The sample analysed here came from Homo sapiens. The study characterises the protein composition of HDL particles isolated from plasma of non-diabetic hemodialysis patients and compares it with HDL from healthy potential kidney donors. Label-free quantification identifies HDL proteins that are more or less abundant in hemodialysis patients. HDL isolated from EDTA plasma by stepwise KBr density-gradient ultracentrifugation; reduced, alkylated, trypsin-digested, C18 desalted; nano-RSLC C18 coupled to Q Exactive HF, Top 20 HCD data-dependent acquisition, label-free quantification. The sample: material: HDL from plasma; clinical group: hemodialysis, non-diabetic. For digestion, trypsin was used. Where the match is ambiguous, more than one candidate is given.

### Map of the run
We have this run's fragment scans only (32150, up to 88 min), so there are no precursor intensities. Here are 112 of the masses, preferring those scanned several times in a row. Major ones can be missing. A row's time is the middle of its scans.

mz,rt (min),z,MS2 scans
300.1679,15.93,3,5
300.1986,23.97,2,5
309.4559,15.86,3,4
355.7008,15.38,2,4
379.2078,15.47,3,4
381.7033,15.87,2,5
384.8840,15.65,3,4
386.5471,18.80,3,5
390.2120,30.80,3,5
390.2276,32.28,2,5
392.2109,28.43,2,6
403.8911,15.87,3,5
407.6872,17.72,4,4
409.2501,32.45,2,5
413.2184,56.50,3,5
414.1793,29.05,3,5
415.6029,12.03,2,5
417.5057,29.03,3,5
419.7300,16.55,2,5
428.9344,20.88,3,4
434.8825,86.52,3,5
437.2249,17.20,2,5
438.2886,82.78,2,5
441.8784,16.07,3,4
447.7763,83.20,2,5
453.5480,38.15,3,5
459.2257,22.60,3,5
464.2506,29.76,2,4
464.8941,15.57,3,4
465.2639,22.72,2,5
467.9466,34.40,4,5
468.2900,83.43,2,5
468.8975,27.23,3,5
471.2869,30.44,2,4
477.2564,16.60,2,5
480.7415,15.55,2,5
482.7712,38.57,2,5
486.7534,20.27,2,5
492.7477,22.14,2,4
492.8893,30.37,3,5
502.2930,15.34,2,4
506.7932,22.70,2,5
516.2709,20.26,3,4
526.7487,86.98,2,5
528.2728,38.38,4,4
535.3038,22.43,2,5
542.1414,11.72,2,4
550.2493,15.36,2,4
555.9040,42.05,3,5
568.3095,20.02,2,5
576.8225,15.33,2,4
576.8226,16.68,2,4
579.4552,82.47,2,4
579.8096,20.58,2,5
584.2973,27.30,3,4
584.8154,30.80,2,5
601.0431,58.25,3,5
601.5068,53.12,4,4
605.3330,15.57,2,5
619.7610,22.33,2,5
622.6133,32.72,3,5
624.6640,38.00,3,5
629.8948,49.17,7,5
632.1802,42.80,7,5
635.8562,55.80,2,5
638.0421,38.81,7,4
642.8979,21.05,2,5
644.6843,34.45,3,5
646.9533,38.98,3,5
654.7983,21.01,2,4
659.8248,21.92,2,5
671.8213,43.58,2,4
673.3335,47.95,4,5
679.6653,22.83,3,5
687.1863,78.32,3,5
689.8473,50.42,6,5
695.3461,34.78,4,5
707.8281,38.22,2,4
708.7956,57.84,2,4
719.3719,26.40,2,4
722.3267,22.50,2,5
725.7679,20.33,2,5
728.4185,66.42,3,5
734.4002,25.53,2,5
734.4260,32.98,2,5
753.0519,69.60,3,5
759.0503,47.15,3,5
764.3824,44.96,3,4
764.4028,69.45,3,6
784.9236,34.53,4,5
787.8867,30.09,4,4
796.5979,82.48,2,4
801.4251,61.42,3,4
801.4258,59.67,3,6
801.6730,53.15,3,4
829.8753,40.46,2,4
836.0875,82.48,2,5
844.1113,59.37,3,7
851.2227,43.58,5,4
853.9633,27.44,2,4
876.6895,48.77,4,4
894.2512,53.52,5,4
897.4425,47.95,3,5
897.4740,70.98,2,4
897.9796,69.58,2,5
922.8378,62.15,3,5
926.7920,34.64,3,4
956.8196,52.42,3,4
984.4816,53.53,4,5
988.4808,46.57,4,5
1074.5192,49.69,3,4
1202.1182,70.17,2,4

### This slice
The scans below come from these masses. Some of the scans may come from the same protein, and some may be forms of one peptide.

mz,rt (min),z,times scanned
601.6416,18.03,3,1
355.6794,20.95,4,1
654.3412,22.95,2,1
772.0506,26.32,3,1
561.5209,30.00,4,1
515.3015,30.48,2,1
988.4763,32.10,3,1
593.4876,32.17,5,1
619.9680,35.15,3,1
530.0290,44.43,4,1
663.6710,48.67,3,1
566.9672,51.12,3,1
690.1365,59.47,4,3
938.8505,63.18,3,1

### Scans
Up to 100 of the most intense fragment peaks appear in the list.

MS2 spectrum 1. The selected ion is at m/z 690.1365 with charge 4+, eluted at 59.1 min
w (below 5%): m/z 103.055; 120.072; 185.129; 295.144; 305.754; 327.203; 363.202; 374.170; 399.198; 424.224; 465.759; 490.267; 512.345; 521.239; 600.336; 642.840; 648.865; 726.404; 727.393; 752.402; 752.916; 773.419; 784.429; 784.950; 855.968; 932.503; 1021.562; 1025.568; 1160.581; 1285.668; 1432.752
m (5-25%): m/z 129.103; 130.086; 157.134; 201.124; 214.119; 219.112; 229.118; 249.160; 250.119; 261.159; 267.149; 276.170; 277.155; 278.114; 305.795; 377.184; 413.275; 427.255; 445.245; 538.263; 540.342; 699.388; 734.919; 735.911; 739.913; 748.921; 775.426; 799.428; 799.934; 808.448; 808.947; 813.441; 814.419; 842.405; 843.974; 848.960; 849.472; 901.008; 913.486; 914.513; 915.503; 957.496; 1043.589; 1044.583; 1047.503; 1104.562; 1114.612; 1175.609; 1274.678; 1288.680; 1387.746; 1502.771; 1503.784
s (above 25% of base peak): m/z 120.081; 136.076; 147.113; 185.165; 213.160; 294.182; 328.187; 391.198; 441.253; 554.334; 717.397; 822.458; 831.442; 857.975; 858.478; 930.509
Match: IVDLVKELDRDTVFALVNYIFFK, 99%
Protein: Alpha-1-antitrypsin (SERPINA1, P01009)
Ion assignments: 147.11 is y1, 294.18 is y2, 441.25 is y3, 554.33 is y4, 717.40 is y5, 831.44 is y6, 930.51 is y7, 465.76 is y7^2+, 1043.59 is y8, 213.16 is b2, 328.19 is b3, 540.34 is b5, 648.87 is b11^2+, 699.39 is b12^2+, 748.92 is b13^2+, 822.46 is b14^2+, 857.98 is b15^2+, 914.51 is b16^2+, 129.10 is y1-H2O, 130.09 is y1-NH3, 276.17 is y2-H2O, 277.16 is y2-NH3, 424.22 is y3-NH3, 814.42 is y6-NH3, 913.49 is y7-NH3, 739.91 is b13-H2O^2+, 813.44 is b14-H2O^2+, 848.96 is b15-H2O^2+, 185.17 is a2, 512.35 is a5, 157.13 is int(AL-CO), 185.13 is int(AL), 201.12 is int(TV), 214.12 is int(VN), 219.11 is int(FA), 229.12 is int(DL), 250.12 is int(NY-CO), 261.16 is int(IF), 267.15 is int(FF-CO), 278.11 is int(NY), 295.14 is int(FF), 327.20 is int(LVN), 377.18 is int(VNY), 391.20 is int(NYI), 427.26 is int(VDLV), 490.27 is int(LVNY), 120.08 is Imm-F, 136.08 is Imm-Y, 858.48 is b15^2+ iso1

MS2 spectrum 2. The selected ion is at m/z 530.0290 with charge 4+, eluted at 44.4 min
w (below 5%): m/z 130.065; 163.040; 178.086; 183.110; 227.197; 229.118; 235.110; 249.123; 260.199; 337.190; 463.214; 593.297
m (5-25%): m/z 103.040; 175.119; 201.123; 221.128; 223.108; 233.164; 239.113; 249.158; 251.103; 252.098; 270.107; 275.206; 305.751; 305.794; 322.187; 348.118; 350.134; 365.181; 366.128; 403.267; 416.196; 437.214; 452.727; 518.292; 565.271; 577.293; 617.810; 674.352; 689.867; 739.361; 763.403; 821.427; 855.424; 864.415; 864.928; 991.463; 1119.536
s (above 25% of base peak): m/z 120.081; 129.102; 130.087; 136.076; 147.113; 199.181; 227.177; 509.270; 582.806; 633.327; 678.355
Match: LLYSDFLTFLDRDDGAKK, 99%
Protein: Sonic hedgehog protein (SHH, Q15465)
Ion assignments: 147.11 is y1, 275.21 is y2, 403.27 is y4, 518.29 is y5, 633.33 is y6, 452.73 is y8^2+, 509.27 is y9^2+, 582.81 is y10^2+, 689.87 is y12^2+, 763.40 is y13^2+, 227.18 is b2, 739.36 is b6, 129.10 is y1-H2O, 130.09 is y1-NH3, 855.42 is y15-H2O^2+, 199.18 is a2, 201.12 is int(LD-CO), 221.13 is int(TF-CO), 223.11 is int(YS-CO), 229.12 is int(LD), 249.12 is int(TF), 251.10 is int(YS), 348.12 is int(YSD-H2O), 350.13 is int(SDF), 366.13 is int(YSD), 120.08 is Imm-F, 136.08 is Imm-Y

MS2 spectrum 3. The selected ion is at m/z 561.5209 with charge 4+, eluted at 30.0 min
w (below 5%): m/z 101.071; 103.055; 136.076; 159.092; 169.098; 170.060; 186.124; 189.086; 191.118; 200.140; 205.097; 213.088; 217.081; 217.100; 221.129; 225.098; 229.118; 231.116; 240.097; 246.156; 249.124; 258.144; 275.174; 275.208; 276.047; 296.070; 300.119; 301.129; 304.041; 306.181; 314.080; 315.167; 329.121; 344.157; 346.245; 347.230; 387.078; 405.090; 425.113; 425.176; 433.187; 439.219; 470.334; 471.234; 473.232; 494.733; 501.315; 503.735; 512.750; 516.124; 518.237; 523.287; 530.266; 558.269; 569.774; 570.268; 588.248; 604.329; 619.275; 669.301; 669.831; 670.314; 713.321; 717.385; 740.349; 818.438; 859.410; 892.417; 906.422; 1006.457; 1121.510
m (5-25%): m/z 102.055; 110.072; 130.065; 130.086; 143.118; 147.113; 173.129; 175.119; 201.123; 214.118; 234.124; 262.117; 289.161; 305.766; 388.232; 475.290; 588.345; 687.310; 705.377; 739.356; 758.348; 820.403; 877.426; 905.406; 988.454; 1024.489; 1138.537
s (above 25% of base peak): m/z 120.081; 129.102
Match: [+57.0215]-LYHSEAFTVNFGDTEEAKK, 55%; alternatively LYH[+57.0215]SEAFTVNFGDTEEAKK, 20%; alternatively another sequence or form, 25%
Positional isomers that this scan does not fully resolve.
Protein: Alpha-1-antitrypsin (SERPINA1, P01009), if the peptide is right
Ion assignments (top candidate): 147.11 is y1, 275.21 is y2, 346.25 is y3, 475.29 is y4, 604.33 is y5, 705.38 is y6, 820.40 is y7, 877.43 is y8, 439.22 is y8^2+, 1024.49 is y9, 512.75 is y9^2+, 1138.54 is y10, 569.77 is y10^2+, 669.83 is y12^2+, 471.23 is b3, 558.27 is b4, 687.31 is b5, 344.16 is b5^2+, 758.35 is b6, 905.41 is b7, 1006.46 is b8, 503.74 is b8^2+, 129.10 is y1-H2O, 130.09 is y1-NH3, 859.41 is y8-H2O, 1121.51 is y10-NH3, 669.30 is b5-H2O, 988.45 is b8-H2O, 494.73 is b8-H2O^2+, 143.12 is a1, 306.18 is a2, 173.13 is int(TV-CO), 186.12 is int(VN-CO), 189.09 is int(SE-CO), 200.14 is int(AK), 201.12 is int(TV), 205.10 is int(FG), 214.12 is int(VN), 217.08 is int(SE), 221.13 is int(FT-CO), 225.10 is int(HS), 234.12 is int(NF-CO), 249.12 is int(FT), 262.12 is int(NF), 301.13 is int(YH), 315.17 is int(TVN), 425.18 is int(HSEA), 102.06 is Imm-E, 110.07 is Imm-H, 120.08 is Imm-F, 136.08 is Imm-Y

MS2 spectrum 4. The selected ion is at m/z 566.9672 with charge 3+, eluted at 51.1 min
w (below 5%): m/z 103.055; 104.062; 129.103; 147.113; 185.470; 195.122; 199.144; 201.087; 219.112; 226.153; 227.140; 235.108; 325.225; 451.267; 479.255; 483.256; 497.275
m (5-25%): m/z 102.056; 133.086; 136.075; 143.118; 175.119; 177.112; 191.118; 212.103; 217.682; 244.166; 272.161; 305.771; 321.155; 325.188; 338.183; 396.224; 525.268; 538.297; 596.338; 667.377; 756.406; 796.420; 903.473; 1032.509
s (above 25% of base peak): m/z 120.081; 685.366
Match: [+57.0215]-ITPNLAEFAFSLYR, 70%; alternatively another sequence or form, 30%
Protein: Alpha-1-antitrypsin (SERPINA1, P01009), if the peptide is right
Ion assignments: 175.12 is y1, 338.18 is y2, 451.27 is y3, 538.30 is y4, 685.37 is y5, 756.41 is y6, 903.47 is y7, 1032.51 is y8, 272.16 is b2, 483.26 is b4, 596.34 is b5, 667.38 is b6, 796.42 is b7, 321.16 is y2-NH3, 143.12 is a1, 244.17 is a2, 191.12 is int(FA-CO), 201.09 is int(AE), 212.10 is int(PN), 219.11 is int(FA), 235.11 is int(FS), 325.19 is int(PNL), 396.22 is int(PNLA), 525.27 is int(PNLAE), 102.06 is Imm-E, 120.08 is Imm-F, 136.08 is Imm-Y

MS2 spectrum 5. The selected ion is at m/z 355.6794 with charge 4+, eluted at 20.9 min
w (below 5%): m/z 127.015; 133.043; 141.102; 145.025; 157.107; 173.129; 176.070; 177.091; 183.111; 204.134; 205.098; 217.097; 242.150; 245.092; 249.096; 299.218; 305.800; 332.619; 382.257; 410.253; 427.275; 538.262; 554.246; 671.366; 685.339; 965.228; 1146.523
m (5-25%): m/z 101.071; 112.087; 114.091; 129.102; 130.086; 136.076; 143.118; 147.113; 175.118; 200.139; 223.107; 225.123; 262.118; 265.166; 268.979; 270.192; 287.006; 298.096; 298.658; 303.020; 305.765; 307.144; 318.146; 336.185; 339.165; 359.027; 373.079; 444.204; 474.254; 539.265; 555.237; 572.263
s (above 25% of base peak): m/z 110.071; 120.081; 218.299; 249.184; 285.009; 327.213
Match: RLGM[+15.9949]FNIQHC[+57.0215]K, 99%
Protein: Alpha-1-antitrypsin (SERPINA1, P01009)
Ion assignments: 147.11 is y1, 307.14 is y2, 444.20 is y3, 572.26 is y4, 685.34 is y5, 270.19 is b2, 327.21 is b3, 474.25 is b4, 129.10 is y1-H2O, 130.09 is y1-NH3, 555.24 is y4-NH3, 410.25 is b4-CH4SO, 671.37 is b6-CH4SO, 299.22 is a3, 242.15 is int(IQ), 262.12 is int(FN), 298.10 is int(HC[+57.0215]), 318.15 is int(LGM[+15.9949]), 101.07 is Imm-Q, 110.07 is Imm-H, 112.09 is Imm-R-NH3, 120.08 is Imm-F, 133.04 is Imm-C(cam)

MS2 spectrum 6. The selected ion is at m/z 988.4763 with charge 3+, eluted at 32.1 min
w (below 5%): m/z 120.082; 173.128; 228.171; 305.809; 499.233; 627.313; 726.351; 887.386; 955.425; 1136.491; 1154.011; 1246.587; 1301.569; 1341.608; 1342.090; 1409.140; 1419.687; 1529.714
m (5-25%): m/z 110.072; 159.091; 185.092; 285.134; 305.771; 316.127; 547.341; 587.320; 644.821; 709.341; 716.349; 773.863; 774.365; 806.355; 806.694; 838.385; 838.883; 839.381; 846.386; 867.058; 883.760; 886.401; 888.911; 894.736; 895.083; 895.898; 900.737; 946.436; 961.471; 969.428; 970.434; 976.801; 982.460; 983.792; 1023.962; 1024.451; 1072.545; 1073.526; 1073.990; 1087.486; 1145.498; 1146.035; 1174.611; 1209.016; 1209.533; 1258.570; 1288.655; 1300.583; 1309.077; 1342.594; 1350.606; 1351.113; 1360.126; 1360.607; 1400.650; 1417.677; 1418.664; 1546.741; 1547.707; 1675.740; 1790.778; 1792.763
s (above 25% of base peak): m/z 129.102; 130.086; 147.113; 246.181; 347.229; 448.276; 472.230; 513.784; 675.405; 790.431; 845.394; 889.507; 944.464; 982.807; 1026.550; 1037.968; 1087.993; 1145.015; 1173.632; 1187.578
Match: WERPFEVKDTEEEDFHVDQVTTVK, 99%
Protein: Alpha-1-antitrypsin (SERPINA1, P01009)
Ion assignments: 147.11 is y1, 246.18 is y2, 347.23 is y3, 448.28 is y4, 547.34 is y5, 675.41 is y6, 790.43 is y7, 889.51 is y8, 1026.55 is y9, 513.78 is y9^2+, 1173.63 is y10, 587.32 is y10^2+, 888.91 is y15^2+, 946.44 is y16^2+, 1246.59 is y21^2+, 316.13 is b2, 472.23 is b3, 716.35 is b5, 845.39 is b6, 944.46 is b7, 1072.55 is b8, 1187.58 is b9, 1288.66 is b10, 644.82 is b10^2+, 1417.68 is b11, 709.34 is b11^2+, 1546.74 is b12, 773.86 is b12^2+, 1675.74 is b13, 838.39 is b13^2+, 1790.78 is b14, 895.90 is b14^2+, 969.43 is b15^2+, 1037.97 is b16^2+, 1087.49 is b17^2+, 1145.02 is b18^2+, 1209.02 is b19^2+, 1258.57 is b20^2+, 1309.08 is b21^2+, 1409.14 is b23^2+, 129.10 is y1-H2O, 130.09 is y1-NH3, 228.17 is y2-H2O, 1400.65 is b11-NH3, 1529.71 is b12-NH3, 887.39 is b14-NH3^2+, 1136.49 is b18-NH3^2+, 1300.58 is b21-NH3^2+, 1350.61 is b22-H2O^2+, 1351.11 is b22-NH3^2+, 982.46 is parent-H2O^3+, 982.81 is parent-NH3^3+, 285.13 is int(FH), 499.23 is int(DFHV), 110.07 is Imm-H, 120.08 is Imm-F, 159.09 is Imm-W, 774.37 is b12^2+ iso1, 1087.99 is b17^2+ iso1

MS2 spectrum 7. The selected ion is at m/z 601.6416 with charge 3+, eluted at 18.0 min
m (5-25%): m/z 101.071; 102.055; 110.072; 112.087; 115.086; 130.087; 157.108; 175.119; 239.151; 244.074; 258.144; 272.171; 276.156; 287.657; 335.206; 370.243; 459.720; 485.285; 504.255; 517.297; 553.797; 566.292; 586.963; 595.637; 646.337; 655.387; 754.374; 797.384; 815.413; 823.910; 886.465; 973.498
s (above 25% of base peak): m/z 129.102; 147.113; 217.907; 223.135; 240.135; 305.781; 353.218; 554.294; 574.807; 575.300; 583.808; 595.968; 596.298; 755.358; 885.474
Match: RLQSIGTENTEENRR, 95%
Protein: Fructose-bisphosphate aldolase A (ALDOA, P04075)
Ion assignments: 175.12 is y1, 223.14 is y3^2+, 287.66 is y4^2+, 459.72 is y7^2+, 823.91 is y14^2+, 485.29 is b4, 655.39 is b6, 885.47 is b8, 157.11 is y1-H2O, 595.64 is parent-H2O^3+, 595.97 is parent-NH3^3+, 101.07 is Imm-Q, 102.06 is Imm-E, 112.09 is Imm-R-NH3, 596.30 is parent-NH3^3+ iso1

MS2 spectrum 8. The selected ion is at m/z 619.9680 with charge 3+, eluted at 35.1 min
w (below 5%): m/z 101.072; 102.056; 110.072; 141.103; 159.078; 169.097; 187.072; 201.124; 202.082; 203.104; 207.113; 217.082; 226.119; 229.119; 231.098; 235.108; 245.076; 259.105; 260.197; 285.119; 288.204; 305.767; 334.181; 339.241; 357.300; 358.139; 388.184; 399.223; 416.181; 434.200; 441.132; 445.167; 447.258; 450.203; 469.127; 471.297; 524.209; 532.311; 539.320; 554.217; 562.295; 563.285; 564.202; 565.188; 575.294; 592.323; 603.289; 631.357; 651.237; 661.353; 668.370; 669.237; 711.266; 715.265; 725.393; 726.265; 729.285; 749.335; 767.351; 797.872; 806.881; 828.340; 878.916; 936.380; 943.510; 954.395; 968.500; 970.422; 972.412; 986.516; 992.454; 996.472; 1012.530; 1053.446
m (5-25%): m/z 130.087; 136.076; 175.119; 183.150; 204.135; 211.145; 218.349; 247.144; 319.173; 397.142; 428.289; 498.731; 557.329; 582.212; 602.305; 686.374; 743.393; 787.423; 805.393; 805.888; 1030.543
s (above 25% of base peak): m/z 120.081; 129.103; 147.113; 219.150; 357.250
Match: VFSNGADLSGVTEEAPLK with an aluminium ion in place of three protons (+23.958 Da) (unlocalised), 90%
Protein: Alpha-1-antitrypsin (SERPINA1, P01009)
Ion assignments: 147.11 is y1, 260.20 is y2, 357.25 is y3, 428.29 is y4, 557.33 is y5, 686.37 is y6, 787.42 is y7, 943.51 is y9, 1030.54 is y10, 247.14 is b2, 334.18 is b3, 715.27 is b7, 828.34 is b8, 972.41 is b10, 129.10 is y1-H2O, 130.09 is y1-NH3, 339.24 is y3-H2O, 539.32 is y5-H2O, 668.37 is y6-H2O, 1012.53 is y10-H2O, 797.87 is y16-NH3^2+, 954.40 is b10-H2O, 219.15 is a2, 141.10 is int(AP-CO), 169.10 is int(AP), 183.15 is int(PL-CO), 201.12 is int(LS), 202.08 is int(SN), 203.10 is int(TE-CO), 207.11 is int(FS-CO), 211.15 is int(PL), 231.10 is int(TE), 235.11 is int(FS), 259.11 is int(SNG), 102.06 is Imm-E, 120.08 is Imm-F

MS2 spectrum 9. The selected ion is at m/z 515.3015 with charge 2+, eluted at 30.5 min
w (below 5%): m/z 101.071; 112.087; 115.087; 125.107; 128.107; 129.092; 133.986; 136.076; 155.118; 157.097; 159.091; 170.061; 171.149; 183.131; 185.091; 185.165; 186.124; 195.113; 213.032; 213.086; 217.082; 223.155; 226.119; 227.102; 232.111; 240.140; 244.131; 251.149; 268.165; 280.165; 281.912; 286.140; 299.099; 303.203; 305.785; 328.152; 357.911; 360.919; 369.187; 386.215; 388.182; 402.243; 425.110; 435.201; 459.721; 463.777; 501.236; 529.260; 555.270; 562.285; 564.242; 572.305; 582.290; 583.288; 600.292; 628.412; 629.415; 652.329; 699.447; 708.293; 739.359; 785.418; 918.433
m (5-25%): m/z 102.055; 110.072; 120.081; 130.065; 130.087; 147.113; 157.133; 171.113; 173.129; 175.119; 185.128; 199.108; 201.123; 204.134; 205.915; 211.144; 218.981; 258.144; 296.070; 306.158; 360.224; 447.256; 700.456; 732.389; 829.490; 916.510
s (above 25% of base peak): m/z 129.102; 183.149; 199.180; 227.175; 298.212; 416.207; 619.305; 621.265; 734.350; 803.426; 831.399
Match: LLALGDSGVGK, 99%
Protein: Ras-related protein Rab-27B (RAB27B, O00194)
Ion assignments: 147.11 is y1, 204.13 is y2, 303.20 is y3, 360.22 is y4, 447.26 is y5, 562.29 is y6, 619.31 is y7, 732.39 is y8, 803.43 is y9, 916.51 is y10, 227.18 is b2, 298.21 is b3, 129.10 is y1-H2O, 130.09 is y1-NH3, 186.12 is y2-H2O, 785.42 is y9-H2O, 199.18 is a2, 157.10 is int(GV), 157.13 is int(LA-CO), 171.11 is int(LG), 185.13 is int(LA), 226.12 is int(SGV-H2O), 244.13 is int(SGV), 286.14 is int(LGD)
Apparently also in the isolation window: LSPLGEEMR (2+, m/z 516.26): 175.12 is y1, 201.12 is b2, 306.16 is y2, 435.20 is y3, 564.24 is y4, 621.27 is y5, 734.35 is y6, 831.40 is y7, 918.43 is y8

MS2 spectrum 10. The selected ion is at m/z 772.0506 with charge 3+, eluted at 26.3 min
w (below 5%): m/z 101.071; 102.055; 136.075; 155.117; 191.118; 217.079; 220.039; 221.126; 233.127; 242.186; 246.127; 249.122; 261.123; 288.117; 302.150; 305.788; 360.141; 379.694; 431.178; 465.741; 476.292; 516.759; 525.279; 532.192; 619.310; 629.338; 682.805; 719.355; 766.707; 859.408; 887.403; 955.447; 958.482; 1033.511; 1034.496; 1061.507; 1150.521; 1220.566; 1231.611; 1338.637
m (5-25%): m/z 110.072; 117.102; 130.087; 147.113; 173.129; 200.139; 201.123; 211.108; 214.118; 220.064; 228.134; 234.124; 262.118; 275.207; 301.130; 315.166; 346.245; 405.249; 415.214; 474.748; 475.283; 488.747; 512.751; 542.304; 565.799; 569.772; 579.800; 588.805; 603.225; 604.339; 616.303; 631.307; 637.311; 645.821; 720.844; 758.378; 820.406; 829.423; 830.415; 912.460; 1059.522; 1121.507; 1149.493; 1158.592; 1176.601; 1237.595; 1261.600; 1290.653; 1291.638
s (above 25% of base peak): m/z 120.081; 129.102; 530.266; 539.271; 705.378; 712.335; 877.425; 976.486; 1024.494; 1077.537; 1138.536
Match: KLYHSEAFTVNFGDTEEAKK, 99%
Protein: Alpha-1-antitrypsin (SERPINA1, P01009)
Ion assignments: 147.11 is y1, 275.21 is y2, 346.25 is y3, 475.28 is y4, 705.38 is y6, 820.41 is y7, 877.43 is y8, 1024.49 is y9, 512.75 is y9^2+, 1138.54 is y10, 569.77 is y10^2+, 1237.60 is y11, 619.31 is y11^2+, 1338.64 is y12, 955.45 is y17^2+, 242.19 is b2, 405.25 is b3, 542.30 is b4, 629.34 is b5, 758.38 is b6, 379.69 is b6^2+, 829.42 is b7, 415.21 is b7^2+, 976.49 is b8, 488.75 is b8^2+, 1077.54 is b9, 539.27 is b9^2+, 1176.60 is b10, 588.81 is b10^2+, 1290.65 is b11, 645.82 is b11^2+, 719.36 is b12^2+, 129.10 is y1-H2O, 130.09 is y1-NH3, 859.41 is y8-H2O, 1121.51 is y10-NH3, 1220.57 is y11-NH3, 525.28 is b4-NH3, 958.48 is b8-H2O, 1059.52 is b9-H2O, 530.27 is b9-H2O^2+, 1158.59 is b10-H2O, 579.80 is b10-H2O^2+, 637.31 is b11-NH3^2+, 173.13 is int(TV-CO), 200.14 is int(AK), 201.12 is int(TV), 214.12 is int(VN), 217.08 is int(SE), 221.13 is int(FT-CO), 234.12 is int(NF-CO), 249.12 is int(FT), 262.12 is int(NF), 288.12 is int(SEA), 301.13 is int(YH), 315.17 is int(TVN), 360.14 is int(TEE), 431.18 is int(TEEA), 102.06 is Imm-E, 110.07 is Imm-H, 120.08 is Imm-F, 136.08 is Imm-Y

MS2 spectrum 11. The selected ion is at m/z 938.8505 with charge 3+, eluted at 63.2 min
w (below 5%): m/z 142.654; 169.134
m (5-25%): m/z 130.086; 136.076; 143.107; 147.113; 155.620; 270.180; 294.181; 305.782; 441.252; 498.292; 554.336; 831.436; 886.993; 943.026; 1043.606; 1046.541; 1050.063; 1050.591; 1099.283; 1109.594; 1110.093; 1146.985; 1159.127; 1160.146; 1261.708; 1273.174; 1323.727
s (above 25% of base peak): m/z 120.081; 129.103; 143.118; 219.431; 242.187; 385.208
Relative to scan 1, this peptide measures about 57.01 Da heavier. The peaks in common include that scan's y1, y2, y3, y4, y6 and y8. Shifted by that mass, divided by the ion's charge: scan 1's b2 to 270.18, b3 to 385.21, b16^2+ to 943.03.
Match: [+57.0215]-IVDLVKELDRDTVFALVNYIFFK, 70%; alternatively another sequence or form, 30%
Protein: Alpha-1-antitrypsin (SERPINA1, P01009), if the peptide is right
Ion assignments: 147.11 is y1, 294.18 is y2, 441.25 is y3, 554.34 is y4, 831.44 is y6, 1043.61 is y8, 1261.71 is y10, 1109.59 is y18^2+, 1159.13 is y19^2+, 1273.17 is y21^2+, 270.18 is b2, 385.21 is b3, 498.29 is b4, 943.03 is b16^2+, 129.10 is y1-H2O, 130.09 is y1-NH3, 143.12 is a1, 242.19 is a2, 120.08 is Imm-F, 136.08 is Imm-Y, 1110.09 is y18^2+ iso1

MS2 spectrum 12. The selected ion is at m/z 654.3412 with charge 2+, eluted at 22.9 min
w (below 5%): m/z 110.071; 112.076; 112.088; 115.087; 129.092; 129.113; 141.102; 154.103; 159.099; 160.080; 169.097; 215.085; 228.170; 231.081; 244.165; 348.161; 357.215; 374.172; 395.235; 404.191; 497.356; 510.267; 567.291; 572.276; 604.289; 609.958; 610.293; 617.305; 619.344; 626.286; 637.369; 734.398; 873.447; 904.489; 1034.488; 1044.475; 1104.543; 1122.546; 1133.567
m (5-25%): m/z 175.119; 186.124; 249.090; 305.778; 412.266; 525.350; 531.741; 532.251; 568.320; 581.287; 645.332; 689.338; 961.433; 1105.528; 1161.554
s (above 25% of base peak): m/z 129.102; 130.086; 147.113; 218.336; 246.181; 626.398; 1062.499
Match: GKW[+31.9898]ERPFEVK, 90%
Protein: Alpha-1-antitrypsin (SERPINA1, P01009)
Ion assignments: 147.11 is y1, 246.18 is y2, 619.34 is y5, 904.49 is y7, 186.12 is b2, 404.19 is b3, 689.34 is b5, 1062.50 is b8, 581.29 is b9^2+, 129.10 is y1-H2O, 130.09 is y1-NH3, 228.17 is y2-H2O, 357.22 is y3-H2O, 1104.54 is y8-H2O, 1105.53 is y8-NH3, 169.10 is b2-NH3, 572.28 is b9-H2O^2+, 645.33 is parent-H2O^2+, 374.17 is int(PFE), 112.09 is Imm-R-NH3, 129.11 is Imm-R

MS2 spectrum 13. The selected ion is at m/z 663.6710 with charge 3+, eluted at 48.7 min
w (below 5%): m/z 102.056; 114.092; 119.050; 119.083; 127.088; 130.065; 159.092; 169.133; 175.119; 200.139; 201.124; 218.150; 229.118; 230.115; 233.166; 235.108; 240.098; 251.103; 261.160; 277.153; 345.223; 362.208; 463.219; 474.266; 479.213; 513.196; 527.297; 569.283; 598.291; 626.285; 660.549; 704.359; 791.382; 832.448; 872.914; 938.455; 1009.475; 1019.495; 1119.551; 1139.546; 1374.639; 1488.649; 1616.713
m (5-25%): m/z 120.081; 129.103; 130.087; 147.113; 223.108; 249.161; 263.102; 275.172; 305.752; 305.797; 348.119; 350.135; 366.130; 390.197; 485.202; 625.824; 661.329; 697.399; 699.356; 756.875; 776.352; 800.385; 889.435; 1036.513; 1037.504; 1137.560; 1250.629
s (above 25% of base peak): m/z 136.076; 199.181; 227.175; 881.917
Against scan 2, this peptide measures about 128.10 Da lighter. Recurring here: that scan's b2 and y1. Shifted by that mass, divided by the ion's charge: that scan's y4 to 275.17 (y3 here), y5 to 390.20 (y4 here), y12^2+ to 625.82 (y11^2+ here), y13^2+ to 699.36 (y12^2+ here).
Match: LLYSDFLTFLDRDDGAK, 99%
Protein: Sonic hedgehog protein (SHH, Q15465)
Ion assignments: 147.11 is y1, 218.15 is y2, 275.17 is y3, 390.20 is y4, 661.33 is y6, 776.35 is y7, 889.44 is y8, 1036.51 is y9, 1137.56 is y10, 569.28 is y10^2+, 1250.63 is y11, 625.82 is y11^2+, 699.36 is y12^2+, 756.88 is y13^2+, 800.39 is y14^2+, 881.92 is y15^2+, 938.46 is y16^2+, 227.18 is b2, 129.10 is y1-H2O, 130.09 is y1-NH3, 200.14 is y2-H2O, 201.12 is y2-NH3, 1019.50 is y9-NH3, 1119.55 is y10-H2O, 791.38 is y14-H2O^2+, 872.91 is y15-H2O^2+, 199.18 is a2, 223.11 is int(YS-CO), 229.12 is int(LD), 233.17 is int(FL-CO), 235.11 is int(DF-CO), 249.16 is int(LY-CO), 251.10 is int(YS), 261.16 is int(FL), 263.10 is int(DF), 277.15 is int(LY), 348.12 is int(YSD-H2O), 350.14 is int(SDF), 362.21 is int(FLT), 366.13 is int(YSD), 463.22 is int(SDFL), 479.21 is int(LYSD), 513.20 is int(YSDF), 120.08 is Imm-F, 136.08 is Imm-Y

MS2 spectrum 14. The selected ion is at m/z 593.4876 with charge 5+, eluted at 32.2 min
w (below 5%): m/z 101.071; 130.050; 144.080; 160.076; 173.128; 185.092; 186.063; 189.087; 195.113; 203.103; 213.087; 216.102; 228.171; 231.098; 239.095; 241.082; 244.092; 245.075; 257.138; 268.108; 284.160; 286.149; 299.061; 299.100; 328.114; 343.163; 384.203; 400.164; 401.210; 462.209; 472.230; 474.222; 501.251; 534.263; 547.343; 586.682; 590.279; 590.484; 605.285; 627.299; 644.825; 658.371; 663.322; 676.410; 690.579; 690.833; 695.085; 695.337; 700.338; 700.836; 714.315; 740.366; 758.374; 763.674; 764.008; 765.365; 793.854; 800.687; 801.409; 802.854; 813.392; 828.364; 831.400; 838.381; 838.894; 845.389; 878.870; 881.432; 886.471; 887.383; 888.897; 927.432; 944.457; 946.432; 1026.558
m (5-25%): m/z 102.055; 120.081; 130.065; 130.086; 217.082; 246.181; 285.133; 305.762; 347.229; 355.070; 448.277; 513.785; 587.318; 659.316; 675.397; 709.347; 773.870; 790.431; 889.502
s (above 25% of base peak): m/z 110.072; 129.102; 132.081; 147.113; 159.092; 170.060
The same neutral mass as scan 6, in a different charge state and at about the same time. The peaks in common include scan 6's y5, y6, y7, y8, y9, y9^2+, y10^2+ and y16^2+.
Match: WERPFEVKDTEEEDFHVDQVTTVK, 99%
Protein: Alpha-1-antitrypsin (SERPINA1, P01009)
Ion assignments: 147.11 is y1, 246.18 is y2, 347.23 is y3, 448.28 is y4, 547.34 is y5, 675.40 is y6, 790.43 is y7, 889.50 is y8, 1026.56 is y9, 513.79 is y9^2+, 587.32 is y10^2+, 946.43 is y16^2+, 831.40 is y21^3+, 472.23 is b3, 845.39 is b6, 944.46 is b7, 644.83 is b10^2+, 709.35 is b11^2+, 773.87 is b12^2+, 838.38 is b13^2+, 763.67 is b18^3+, 129.10 is y1-H2O, 130.09 is y1-NH3, 228.17 is y2-H2O, 658.37 is y6-NH3, 765.37 is y13-NH3^2+, 828.36 is b6-NH3, 927.43 is b7-NH3, 700.34 is b11-H2O^2+, 700.84 is b11-NH3^2+, 887.38 is b14-NH3^2+, 185.09 is int(TT-H2O), 189.09 is int(DT-CO), 203.10 is int(TT), 213.09 is int(TE-H2O), 217.08 is int(DT), 231.10 is int(TE), 244.09 is int(DQ), 245.08 is int(ED), 257.14 is int(FH-CO), 285.13 is int(FH), 286.15 is int(ER), 343.16 is int(VDQ), 384.20 is int(FHV), 400.16 is int(DFH), 474.22 is int(KDTE), 101.07 is Imm-Q, 102.06 is Imm-E, 110.07 is Imm-H, 120.08 is Imm-F, 159.09 is Imm-W, 764.01 is b18^3+ iso1

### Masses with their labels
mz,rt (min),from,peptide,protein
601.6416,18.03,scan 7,RLQSIGTENTEENRR,ALDOA
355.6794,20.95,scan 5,RLGM[+15.9949]FNIQHC[+57.0215]K,SERPINA1
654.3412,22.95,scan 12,GKW[+31.9898]ERPFEVK,SERPINA1
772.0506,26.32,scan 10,KLYHSEAFTVNFGDTEEAKK,SERPINA1
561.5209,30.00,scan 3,[+57.0215]-LYHSEAFTVNFGDTEEAKK (uncertain),"SERPINA1, if the peptide is right"
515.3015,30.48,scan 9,LLALGDSGVGK,RAB27B
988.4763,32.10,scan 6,WERPFEVKDTEEEDFHVDQVTTVK,SERPINA1
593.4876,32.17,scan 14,WERPFEVKDTEEEDFHVDQVTTVK,SERPINA1
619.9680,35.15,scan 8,VFSNGADLSGVTEEAPLK + an aluminium ion in place of three protons (+23.958 Da) (site open),SERPINA1
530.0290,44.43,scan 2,LLYSDFLTFLDRDDGAKK,SHH
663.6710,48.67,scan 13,LLYSDFLTFLDRDDGAK,SHH
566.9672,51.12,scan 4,[+57.0215]-ITPNLAEFAFSLYR (uncertain),"SERPINA1, if the peptide is right"
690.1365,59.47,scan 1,IVDLVKELDRDTVFALVNYIFFK,SERPINA1
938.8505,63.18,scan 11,[+57.0215]-IVDLVKELDRDTVFALVNYIFFK (uncertain),"SERPINA1, if the peptide is right"

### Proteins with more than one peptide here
- Scans 1, 5, 6, 8, 10, 12 and 14: 6 peptides of Alpha-1-antitrypsin (SERPINA1, P01009). These scans cover residues 160-179, 193-241, 247-257 and 335-352 of its 418 residues. Scans 3, 4 and 11 may belong here too.
- Scans 2 and 13: 2 peptides of Sonic hedgehog protein (SHH, Q15465). These scans cover residues 233-250 of its 462 residues.